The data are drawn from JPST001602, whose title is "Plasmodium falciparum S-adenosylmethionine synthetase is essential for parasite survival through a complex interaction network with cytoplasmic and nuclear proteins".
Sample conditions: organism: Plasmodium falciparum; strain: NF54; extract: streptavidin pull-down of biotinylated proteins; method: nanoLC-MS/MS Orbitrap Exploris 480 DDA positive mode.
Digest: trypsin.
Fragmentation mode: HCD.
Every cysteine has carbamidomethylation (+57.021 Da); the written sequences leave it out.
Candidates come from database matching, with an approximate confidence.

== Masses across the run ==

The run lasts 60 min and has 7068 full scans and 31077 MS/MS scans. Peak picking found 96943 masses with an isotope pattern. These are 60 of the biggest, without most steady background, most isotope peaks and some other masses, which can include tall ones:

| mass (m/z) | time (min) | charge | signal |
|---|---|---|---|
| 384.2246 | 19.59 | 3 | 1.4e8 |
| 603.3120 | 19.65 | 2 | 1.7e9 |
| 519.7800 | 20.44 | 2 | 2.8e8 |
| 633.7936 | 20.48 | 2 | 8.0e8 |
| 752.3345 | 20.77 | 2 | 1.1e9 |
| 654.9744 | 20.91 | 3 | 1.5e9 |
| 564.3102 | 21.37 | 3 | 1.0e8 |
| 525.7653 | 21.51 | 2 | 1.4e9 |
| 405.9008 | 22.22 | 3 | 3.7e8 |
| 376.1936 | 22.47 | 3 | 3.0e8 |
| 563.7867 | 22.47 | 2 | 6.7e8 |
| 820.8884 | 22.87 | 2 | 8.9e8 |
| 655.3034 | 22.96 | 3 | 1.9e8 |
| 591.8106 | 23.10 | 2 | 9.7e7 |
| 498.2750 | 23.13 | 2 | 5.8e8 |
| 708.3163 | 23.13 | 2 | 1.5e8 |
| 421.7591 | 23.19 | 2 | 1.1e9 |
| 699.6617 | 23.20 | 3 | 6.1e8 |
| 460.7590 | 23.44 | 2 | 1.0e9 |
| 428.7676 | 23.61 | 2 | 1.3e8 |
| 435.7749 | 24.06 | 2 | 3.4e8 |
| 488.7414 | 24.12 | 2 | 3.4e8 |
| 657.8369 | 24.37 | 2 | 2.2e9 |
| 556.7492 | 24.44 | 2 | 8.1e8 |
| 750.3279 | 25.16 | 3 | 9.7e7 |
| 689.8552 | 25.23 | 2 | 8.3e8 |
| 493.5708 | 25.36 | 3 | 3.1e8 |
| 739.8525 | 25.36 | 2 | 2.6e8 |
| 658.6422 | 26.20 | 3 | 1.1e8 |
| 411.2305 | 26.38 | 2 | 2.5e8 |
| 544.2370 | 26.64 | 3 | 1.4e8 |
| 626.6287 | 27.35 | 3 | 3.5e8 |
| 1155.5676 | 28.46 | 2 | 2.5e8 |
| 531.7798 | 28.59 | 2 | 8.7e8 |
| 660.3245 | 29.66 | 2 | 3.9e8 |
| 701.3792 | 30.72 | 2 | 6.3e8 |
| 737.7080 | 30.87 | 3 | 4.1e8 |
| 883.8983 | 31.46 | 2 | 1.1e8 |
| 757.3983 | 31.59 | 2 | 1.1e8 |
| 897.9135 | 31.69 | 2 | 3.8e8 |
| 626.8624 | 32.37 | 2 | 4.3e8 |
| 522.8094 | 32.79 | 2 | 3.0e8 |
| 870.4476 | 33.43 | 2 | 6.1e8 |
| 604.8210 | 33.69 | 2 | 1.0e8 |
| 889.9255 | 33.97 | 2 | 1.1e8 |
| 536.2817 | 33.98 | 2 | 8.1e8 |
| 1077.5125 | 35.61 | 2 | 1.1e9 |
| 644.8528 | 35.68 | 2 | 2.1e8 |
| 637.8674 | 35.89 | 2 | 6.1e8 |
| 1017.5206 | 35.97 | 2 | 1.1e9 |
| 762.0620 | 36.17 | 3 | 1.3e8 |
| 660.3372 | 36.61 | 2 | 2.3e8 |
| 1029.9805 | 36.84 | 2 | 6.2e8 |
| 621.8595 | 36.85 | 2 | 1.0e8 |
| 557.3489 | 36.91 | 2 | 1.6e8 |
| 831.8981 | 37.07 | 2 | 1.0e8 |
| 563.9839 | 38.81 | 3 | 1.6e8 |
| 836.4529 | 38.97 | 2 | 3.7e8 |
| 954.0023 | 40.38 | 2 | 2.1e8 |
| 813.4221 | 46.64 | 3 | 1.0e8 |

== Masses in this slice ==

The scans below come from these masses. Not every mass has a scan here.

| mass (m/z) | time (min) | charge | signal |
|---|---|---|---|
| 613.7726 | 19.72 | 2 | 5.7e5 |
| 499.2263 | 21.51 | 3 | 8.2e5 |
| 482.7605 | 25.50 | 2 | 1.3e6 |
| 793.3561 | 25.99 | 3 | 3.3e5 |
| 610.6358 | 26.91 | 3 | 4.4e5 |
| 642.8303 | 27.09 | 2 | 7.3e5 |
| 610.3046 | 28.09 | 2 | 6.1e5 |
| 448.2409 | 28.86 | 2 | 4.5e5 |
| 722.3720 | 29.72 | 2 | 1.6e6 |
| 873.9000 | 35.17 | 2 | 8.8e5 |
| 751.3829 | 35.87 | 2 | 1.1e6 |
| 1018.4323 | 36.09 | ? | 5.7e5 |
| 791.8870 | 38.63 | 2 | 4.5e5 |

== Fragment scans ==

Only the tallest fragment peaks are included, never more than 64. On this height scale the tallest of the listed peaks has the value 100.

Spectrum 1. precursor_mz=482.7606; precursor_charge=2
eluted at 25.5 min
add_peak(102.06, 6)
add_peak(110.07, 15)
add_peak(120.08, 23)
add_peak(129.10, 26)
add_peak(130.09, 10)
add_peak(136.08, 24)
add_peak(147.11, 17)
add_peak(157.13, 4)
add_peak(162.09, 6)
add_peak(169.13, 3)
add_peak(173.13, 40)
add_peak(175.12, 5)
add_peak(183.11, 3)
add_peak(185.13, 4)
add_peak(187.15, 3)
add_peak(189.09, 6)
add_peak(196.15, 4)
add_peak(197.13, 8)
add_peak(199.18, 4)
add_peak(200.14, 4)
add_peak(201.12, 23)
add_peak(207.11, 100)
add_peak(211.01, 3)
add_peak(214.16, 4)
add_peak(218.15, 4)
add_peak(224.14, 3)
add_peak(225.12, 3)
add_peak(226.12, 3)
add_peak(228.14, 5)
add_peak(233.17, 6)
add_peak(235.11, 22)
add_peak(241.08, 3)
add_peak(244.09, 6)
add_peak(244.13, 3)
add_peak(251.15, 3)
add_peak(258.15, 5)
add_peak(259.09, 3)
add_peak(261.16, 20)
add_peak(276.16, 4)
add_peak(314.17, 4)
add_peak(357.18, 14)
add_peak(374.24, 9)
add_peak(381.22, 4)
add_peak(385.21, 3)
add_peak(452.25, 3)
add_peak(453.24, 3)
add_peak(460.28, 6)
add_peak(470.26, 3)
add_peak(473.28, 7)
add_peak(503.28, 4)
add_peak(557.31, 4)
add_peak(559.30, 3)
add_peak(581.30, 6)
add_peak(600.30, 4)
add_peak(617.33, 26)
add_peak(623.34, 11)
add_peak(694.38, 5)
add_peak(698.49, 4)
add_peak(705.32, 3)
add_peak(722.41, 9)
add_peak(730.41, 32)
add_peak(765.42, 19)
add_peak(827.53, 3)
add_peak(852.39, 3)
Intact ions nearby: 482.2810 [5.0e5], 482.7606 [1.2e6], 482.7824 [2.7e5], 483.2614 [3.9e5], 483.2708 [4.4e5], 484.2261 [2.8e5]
Assigned peaks: 147.11: y1, 261.16: y2, 374.24: y3, 503.28: y4, 617.33: y5, 730.41: y6, 235.11: b2, 129.10: y1-H2O, 130.09: y1-NH3, 244.13: y2-NH3, 600.30: y5-NH3, 207.11: a2, 200.14: int LN-CO, 228.14: int LN, 244.09: int NE, 357.18: int LNE, 470.26: int LNEL, 102.06: imm(E), 120.08: imm(F)
Matches: {"SFLNELNK": 0.75, "SFINELNK": 0.25}

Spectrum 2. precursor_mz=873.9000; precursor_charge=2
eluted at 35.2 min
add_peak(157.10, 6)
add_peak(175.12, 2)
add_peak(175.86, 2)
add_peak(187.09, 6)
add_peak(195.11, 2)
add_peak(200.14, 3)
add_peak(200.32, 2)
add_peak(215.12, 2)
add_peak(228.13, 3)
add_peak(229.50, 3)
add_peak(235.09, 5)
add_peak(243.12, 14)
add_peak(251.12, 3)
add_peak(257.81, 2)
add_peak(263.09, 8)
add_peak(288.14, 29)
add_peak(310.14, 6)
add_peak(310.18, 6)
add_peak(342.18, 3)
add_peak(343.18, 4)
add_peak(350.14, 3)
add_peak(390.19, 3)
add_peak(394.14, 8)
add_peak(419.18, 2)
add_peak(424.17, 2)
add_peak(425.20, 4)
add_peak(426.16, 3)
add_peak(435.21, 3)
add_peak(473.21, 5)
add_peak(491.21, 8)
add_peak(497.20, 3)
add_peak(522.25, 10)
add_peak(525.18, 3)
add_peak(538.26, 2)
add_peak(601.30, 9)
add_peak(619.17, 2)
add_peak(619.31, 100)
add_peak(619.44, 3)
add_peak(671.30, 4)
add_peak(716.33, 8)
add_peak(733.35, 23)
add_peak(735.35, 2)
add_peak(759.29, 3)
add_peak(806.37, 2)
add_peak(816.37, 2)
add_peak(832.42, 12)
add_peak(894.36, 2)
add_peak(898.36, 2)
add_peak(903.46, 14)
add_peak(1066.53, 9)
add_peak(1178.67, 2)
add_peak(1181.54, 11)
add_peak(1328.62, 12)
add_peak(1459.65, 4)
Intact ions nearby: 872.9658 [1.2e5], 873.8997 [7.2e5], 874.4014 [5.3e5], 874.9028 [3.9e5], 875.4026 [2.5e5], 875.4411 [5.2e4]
Assigned peaks: 310.18: y2, 425.20: y3, 522.25: y4, 619.31: y5, 733.35: y6, 832.42: y7, 903.46: y8, 1066.53: y9, 1181.54: y10, 1328.62: y11, 1459.65: y12, 157.10: b2, 288.14: b3, 419.18: b4, 601.30: y5-H2O, 716.33: y6-NH3, 195.11: int PP, 235.09: int MM-CO, 263.09: int MM, 310.14: int PPD, 350.14: int DYA, 394.14: int MFD, 426.16: int FDY, 497.20: int FDYA, 525.18: int MMFD
Matches: {"GVMMFDYAVNPPDYK": 0.99}

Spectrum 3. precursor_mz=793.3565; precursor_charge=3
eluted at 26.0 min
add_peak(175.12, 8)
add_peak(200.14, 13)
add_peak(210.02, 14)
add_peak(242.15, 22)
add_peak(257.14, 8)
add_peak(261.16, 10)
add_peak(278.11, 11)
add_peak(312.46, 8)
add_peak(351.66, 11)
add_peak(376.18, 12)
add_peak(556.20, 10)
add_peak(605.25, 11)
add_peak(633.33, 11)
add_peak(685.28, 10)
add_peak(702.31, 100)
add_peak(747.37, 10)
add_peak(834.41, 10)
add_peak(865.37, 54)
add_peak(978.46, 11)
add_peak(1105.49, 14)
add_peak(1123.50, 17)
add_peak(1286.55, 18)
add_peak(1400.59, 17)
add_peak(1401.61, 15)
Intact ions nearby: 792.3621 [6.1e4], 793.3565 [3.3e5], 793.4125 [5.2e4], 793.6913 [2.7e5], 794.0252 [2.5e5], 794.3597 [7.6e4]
Assigned peaks: 376.18: y3, 605.25: y5, 702.31: y6, 351.66: y6(2+), 865.37: y7, 978.46: y8, 633.33: b5, 747.37: b6, 834.41: b7, 1123.50: b10, 1286.55: b11, 1400.59: b12, 685.28: y6-NH3, 1105.49: b10-H2O, 261.16: int FI, 278.11: int YN, 556.20: int PNDND
Matches: {"KEDFINSSDSYNIYPNDNDK": 0.99}

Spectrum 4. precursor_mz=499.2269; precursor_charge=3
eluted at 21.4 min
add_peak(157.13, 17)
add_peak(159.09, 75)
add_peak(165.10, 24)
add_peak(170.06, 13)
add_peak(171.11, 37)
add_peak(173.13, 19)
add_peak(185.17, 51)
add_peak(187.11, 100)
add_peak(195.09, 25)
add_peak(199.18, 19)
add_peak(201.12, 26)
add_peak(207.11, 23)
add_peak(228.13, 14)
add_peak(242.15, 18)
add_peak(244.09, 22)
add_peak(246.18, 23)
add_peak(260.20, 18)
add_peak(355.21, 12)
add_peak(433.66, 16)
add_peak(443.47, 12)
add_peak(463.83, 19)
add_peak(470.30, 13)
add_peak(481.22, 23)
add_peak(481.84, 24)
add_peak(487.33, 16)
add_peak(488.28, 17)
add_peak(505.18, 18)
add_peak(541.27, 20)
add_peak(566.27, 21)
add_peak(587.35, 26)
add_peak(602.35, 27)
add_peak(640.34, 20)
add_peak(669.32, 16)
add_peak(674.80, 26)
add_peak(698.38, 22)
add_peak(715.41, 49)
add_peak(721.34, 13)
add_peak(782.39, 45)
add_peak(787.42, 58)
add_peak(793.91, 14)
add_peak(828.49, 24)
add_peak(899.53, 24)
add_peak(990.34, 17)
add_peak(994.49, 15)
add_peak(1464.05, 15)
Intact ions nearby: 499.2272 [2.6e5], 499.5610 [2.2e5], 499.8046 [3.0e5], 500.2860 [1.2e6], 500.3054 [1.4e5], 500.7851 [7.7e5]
Assigned peaks: 246.18: y2, 487.33: y4, 602.35: y5, 994.49: y8, 566.27: y9(2+), 674.80: y11(2+), 505.18: b8(2+), 470.30: y4-NH3
Matches: {"FCGHDNYDQLVK": 0.90}

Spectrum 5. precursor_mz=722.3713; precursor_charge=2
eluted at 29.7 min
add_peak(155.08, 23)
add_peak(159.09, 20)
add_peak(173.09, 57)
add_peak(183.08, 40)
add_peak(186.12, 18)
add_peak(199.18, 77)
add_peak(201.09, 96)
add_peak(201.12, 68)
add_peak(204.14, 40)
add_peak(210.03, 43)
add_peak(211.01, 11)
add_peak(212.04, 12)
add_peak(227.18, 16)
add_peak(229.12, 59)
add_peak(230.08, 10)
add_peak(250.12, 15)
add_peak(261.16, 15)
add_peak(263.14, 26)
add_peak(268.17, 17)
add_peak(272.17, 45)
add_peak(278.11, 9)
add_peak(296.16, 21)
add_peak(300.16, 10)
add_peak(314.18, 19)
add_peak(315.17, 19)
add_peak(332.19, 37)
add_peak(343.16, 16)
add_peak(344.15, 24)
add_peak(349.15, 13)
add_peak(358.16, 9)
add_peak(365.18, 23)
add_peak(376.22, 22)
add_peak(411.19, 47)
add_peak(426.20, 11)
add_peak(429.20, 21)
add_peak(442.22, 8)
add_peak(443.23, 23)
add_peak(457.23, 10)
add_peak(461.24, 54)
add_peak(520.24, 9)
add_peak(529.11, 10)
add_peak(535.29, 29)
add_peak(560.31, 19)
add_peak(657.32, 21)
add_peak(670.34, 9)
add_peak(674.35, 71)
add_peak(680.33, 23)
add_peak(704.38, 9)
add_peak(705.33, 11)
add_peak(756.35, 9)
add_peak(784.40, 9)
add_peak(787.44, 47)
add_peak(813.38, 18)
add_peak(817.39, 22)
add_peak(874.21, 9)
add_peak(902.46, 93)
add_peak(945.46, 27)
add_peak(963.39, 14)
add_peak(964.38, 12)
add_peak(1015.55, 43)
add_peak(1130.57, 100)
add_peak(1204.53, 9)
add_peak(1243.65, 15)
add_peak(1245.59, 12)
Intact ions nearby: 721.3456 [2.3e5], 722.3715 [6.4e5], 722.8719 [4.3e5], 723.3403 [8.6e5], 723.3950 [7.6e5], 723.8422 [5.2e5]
Assigned peaks: 204.14: y2, 332.19: y3, 461.24: y4, 560.31: y5, 674.35: y6, 787.44: y7, 902.46: y8, 1015.55: y9, 1130.57: y10, 1243.65: y11, 201.09: b2, 429.20: b4, 186.12: y2-H2O, 315.17: y3-NH3, 443.23: y4-H2O, 183.08: b2-H2O, 296.16: b3-H2O, 411.19: b4-H2O, 173.09: a2, 201.12: int ID-CO, 229.12: int ID, 300.16: int AID, 344.15: int DLD
Matches: {"EAIDLDINVEQGK": 0.99}

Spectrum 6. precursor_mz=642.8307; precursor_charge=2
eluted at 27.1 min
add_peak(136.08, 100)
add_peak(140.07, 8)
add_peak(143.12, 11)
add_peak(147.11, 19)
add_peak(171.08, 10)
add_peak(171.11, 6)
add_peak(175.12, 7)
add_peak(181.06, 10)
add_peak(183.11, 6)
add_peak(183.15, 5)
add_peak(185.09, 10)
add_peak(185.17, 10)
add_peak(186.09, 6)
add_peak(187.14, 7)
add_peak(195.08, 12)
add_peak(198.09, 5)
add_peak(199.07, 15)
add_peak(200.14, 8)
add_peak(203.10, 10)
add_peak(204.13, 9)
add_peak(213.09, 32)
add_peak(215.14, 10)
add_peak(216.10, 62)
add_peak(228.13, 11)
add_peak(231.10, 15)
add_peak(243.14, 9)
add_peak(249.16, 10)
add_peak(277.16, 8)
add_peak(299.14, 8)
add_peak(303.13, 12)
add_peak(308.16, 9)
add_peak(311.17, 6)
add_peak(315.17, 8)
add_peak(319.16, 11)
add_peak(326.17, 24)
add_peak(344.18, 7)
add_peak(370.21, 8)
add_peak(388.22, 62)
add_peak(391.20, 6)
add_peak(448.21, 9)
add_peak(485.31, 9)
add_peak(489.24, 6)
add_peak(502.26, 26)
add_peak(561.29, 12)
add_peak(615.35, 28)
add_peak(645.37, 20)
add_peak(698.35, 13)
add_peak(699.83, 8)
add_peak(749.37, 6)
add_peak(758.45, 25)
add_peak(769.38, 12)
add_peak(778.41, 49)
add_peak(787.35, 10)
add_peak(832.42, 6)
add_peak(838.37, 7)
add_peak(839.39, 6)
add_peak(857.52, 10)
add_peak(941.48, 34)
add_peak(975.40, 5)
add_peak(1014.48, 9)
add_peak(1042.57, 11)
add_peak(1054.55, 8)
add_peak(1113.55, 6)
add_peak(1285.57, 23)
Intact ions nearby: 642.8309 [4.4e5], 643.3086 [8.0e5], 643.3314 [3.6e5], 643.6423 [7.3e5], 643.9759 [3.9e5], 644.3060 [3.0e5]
Assigned peaks: 147.11: y1, 204.13: y2, 388.22: y4, 502.26: y5, 615.35: y6, 778.41: y7, 941.48: y8, 1054.55: y9, 231.10: b2, 344.18: b3, 370.21: y4-H2O, 213.09: b2-H2O, 326.17: b3-H2O, 489.24: b4-H2O, 203.10: a2, 185.09: int PS, 187.14: int TL-CO, 200.14: int LN-CO, 215.14: int TL, 228.13: int LN, 249.16: int LY-CO, 277.16: int LY, 391.20: int YLN, 136.08: imm(Y)
Matches: {"ETLYYLNPSGK": 0.99}

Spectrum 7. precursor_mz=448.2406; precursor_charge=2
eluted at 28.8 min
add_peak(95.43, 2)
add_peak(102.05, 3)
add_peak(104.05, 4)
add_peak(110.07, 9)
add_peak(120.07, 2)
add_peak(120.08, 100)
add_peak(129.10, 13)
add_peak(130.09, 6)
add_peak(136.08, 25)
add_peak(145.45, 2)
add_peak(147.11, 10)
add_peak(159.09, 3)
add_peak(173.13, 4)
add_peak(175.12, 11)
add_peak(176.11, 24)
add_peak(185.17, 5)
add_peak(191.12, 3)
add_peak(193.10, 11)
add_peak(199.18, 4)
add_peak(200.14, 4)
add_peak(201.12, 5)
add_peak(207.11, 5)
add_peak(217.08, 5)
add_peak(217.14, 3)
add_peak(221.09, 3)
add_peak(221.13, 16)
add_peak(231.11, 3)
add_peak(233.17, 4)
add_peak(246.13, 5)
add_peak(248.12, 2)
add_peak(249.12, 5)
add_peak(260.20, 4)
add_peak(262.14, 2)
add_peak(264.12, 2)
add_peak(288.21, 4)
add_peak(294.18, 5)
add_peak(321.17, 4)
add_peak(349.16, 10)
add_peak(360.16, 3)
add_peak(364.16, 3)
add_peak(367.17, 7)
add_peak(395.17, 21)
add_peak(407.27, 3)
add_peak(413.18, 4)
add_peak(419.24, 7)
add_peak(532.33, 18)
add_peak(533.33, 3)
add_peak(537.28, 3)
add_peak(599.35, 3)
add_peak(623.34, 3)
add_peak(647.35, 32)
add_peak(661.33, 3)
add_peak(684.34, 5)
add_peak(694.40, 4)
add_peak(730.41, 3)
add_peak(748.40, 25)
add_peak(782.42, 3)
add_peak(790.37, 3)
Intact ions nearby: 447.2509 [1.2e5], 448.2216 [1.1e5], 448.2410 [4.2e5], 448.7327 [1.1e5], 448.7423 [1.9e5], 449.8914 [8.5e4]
Assigned peaks: 175.12: y1, 288.21: y2, 419.24: y3, 532.33: y4, 647.35: y5, 748.40: y6, 249.12: b2, 364.16: b3, 231.11: b2-H2O, 221.13: a2, 217.08: int TD, 104.05: imm(M), 120.08: imm(F)
Matches: {"FTDLMIR": 0.99}

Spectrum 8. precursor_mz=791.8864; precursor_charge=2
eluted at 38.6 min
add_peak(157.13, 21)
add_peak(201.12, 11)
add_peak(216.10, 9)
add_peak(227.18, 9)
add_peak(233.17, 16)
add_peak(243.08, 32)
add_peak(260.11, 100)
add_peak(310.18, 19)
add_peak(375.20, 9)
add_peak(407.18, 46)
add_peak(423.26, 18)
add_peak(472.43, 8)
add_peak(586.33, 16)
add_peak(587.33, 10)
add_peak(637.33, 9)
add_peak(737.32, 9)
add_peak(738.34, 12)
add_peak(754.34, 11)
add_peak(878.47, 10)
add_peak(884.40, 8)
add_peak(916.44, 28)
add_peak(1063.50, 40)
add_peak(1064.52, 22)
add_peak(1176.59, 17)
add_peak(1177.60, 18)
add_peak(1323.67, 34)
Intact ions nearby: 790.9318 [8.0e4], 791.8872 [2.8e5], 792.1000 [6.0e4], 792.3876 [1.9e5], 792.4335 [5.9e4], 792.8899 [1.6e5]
Assigned peaks: 310.18: y2, 423.26: y3, 586.33: y4, 916.44: y7, 1063.50: y8, 1176.59: y9, 1323.67: y10, 260.11: b2, 407.18: b3, 243.08: b2-NH3, 216.10: int NT, 1177.60: y9 iso1
Matches: {"MQFLFNTDYIYK": 0.99}

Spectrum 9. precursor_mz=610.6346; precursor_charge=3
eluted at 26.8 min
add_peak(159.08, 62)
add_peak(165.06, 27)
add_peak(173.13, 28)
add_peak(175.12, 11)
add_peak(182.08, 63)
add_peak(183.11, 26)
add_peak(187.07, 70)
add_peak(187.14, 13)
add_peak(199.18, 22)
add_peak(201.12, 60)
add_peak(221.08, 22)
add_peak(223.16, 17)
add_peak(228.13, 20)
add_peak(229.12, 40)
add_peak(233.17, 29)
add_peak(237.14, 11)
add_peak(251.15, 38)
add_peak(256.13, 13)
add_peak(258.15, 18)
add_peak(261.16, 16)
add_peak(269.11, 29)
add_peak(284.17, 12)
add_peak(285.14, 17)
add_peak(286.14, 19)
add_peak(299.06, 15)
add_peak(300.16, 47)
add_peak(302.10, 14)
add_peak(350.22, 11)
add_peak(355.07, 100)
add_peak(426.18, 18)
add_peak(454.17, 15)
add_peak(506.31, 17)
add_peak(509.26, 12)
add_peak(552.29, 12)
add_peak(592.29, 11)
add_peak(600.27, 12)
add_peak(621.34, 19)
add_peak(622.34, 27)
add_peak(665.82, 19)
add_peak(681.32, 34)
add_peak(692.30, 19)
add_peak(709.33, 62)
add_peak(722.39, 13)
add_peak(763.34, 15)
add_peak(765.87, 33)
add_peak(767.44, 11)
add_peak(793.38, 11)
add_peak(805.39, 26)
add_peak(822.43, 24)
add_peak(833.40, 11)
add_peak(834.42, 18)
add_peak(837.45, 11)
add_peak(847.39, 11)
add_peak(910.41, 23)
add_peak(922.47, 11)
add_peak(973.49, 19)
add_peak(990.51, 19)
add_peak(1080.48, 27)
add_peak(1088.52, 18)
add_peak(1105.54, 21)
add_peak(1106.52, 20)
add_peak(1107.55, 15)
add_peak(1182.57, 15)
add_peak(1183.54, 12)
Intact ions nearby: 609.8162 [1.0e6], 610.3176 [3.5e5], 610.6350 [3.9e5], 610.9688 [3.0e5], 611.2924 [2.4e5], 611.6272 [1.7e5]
Assigned peaks: 552.29: y4, 1080.48: y8, 665.82: y10(2+), 709.33: y11(2+), 765.87: y12(2+), 187.07: b2, 300.16: b3, 258.15: y2-NH3, 600.27: y9-H2O(2+), 833.40: b14-H2O(2+), 159.08: a2
Matches: {"DALISLHDEHFNYQK": 0.90}

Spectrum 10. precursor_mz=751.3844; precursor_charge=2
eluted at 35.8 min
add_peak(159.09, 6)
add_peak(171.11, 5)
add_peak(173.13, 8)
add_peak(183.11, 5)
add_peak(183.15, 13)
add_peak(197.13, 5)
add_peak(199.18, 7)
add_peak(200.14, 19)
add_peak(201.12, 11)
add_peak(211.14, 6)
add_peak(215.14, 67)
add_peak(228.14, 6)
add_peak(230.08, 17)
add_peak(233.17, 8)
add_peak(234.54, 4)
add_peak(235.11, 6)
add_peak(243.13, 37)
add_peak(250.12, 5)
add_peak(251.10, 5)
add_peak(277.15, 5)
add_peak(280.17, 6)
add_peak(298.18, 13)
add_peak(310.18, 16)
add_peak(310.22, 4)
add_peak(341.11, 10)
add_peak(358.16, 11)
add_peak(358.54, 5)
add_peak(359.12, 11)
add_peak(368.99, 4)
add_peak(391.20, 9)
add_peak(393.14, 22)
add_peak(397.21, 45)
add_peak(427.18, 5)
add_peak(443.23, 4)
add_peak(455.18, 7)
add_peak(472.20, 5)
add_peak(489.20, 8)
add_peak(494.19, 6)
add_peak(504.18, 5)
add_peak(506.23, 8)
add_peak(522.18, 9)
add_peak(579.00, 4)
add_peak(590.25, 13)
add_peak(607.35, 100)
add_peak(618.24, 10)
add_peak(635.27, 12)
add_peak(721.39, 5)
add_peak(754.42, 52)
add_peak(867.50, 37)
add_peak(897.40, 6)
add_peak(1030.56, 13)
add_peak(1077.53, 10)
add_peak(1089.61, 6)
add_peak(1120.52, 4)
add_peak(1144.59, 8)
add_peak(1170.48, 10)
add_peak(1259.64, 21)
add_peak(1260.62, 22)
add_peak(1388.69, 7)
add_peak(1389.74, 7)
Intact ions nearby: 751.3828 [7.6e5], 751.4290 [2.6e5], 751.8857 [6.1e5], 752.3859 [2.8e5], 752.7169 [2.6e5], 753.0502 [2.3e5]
Assigned peaks: 310.18: y2, 397.21: y3, 607.35: y5, 754.42: y6, 867.50: y7, 1030.56: y8, 1144.59: y9, 1259.64: y10, 1388.69: y11, 243.13: b2, 358.16: b3, 472.20: b4, 635.27: b5, 455.18: b4-NH3, 618.24: b5-NH3, 215.14: a2, 173.13: int IS-CO, 183.11: int IS-H2O, 183.15: int PI-CO, 201.12: int IS, 211.14: int PI, 230.08: int DN, 251.10: int SY, 277.15: int YL, 280.17: int PIS-H2O, 298.18: int PIS, 341.11: int EDN-H2O, 359.12: int EDN, 391.20: int NYL, 393.14: int DNY, 506.23: int DNYL, 522.18: int EDNY
Matches: {"IEDNYLFPISYK": 0.99}

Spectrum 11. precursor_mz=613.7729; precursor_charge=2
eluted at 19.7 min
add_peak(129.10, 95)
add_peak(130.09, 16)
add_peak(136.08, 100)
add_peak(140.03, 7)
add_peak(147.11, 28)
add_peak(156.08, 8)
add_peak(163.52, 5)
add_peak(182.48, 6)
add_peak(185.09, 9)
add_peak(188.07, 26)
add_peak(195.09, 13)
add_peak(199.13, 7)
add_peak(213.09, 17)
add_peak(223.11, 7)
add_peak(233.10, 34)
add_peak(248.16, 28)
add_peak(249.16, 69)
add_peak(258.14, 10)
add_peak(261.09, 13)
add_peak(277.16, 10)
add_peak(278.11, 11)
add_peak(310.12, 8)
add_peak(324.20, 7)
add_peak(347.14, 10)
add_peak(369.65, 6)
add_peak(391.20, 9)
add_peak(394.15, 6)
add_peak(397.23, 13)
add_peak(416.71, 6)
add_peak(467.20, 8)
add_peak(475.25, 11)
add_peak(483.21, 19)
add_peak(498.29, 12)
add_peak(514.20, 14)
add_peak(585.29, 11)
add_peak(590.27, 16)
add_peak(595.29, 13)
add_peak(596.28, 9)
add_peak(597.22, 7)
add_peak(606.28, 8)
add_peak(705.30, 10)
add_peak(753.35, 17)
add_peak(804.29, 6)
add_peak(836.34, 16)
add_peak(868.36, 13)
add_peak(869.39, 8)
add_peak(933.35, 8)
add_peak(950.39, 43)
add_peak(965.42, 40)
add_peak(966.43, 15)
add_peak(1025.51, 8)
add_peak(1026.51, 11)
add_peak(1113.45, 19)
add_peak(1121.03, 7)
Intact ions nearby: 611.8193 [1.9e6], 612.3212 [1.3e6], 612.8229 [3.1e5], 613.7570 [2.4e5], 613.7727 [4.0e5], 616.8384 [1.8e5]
Assigned peaks: 147.11: y1, 475.25: y4, 590.27: y5, 705.30: y6, 836.34: y7, 950.39: y8, 1113.45: y9, 277.16: b2, 391.20: b3, 129.10: y1-H2O, 130.09: y1-NH3, 933.35: y8-NH3, 249.16: a2, 136.08: imm(Y)
Matches: {"IYNMDDDNVK": 0.99}

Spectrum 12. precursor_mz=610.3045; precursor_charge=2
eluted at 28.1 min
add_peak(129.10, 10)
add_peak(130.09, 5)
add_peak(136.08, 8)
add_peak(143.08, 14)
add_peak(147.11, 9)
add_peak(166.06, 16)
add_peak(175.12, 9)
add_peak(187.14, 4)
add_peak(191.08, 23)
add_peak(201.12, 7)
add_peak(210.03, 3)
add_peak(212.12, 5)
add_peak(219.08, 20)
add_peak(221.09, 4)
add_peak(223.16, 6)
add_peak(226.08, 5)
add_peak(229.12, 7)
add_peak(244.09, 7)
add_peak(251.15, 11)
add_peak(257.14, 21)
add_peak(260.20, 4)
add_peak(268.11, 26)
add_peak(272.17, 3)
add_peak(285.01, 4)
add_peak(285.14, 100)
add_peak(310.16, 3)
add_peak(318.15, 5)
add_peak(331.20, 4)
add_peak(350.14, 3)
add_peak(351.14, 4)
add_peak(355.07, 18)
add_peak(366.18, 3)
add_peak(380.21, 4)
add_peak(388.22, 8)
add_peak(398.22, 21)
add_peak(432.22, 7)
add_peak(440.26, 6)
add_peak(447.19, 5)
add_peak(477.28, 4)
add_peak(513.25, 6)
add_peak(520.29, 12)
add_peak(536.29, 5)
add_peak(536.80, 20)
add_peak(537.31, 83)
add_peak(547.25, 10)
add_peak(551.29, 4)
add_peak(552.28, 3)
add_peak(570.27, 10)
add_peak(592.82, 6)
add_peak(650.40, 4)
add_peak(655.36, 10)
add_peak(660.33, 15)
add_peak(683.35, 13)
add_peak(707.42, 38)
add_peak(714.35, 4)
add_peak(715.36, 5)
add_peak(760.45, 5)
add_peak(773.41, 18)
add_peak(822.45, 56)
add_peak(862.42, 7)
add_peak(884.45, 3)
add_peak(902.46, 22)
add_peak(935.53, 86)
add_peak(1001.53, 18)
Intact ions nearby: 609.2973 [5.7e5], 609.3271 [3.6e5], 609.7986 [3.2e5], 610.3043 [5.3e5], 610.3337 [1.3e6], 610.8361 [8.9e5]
Assigned peaks: 175.12: y1, 432.22: y3, 547.25: y4, 660.33: y5, 773.41: y6, 902.46: y7, 1001.53: y8, 219.08: b2, 318.15: b3, 447.19: b4, 884.45: y7-H2O, 191.08: a2
Matches: {"SMVELIDQER": 0.99}

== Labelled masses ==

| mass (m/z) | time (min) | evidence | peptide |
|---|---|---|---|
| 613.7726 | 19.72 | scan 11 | IYNMDDDNVK |
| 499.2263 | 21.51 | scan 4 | FCGHDNYDQLVK |
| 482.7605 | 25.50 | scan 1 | SFLNELNK (I or L uncertain) |
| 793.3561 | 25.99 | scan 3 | KEDFINSSDSYNIYPNDNDK |
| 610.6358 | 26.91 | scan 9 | DALISLHDEHFNYQK |
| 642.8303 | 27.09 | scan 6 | ETLYYLNPSGK |
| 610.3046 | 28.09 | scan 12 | SMVELIDQER |
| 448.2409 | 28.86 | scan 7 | FTDLMIR |
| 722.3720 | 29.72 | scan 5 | EAIDLDINVEQGK |
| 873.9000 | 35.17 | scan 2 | GVMMFDYAVNPPDYK |
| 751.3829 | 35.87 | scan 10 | IEDNYLFPISYK |
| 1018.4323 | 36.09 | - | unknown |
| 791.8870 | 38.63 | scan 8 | MQFLFNTDYIYK |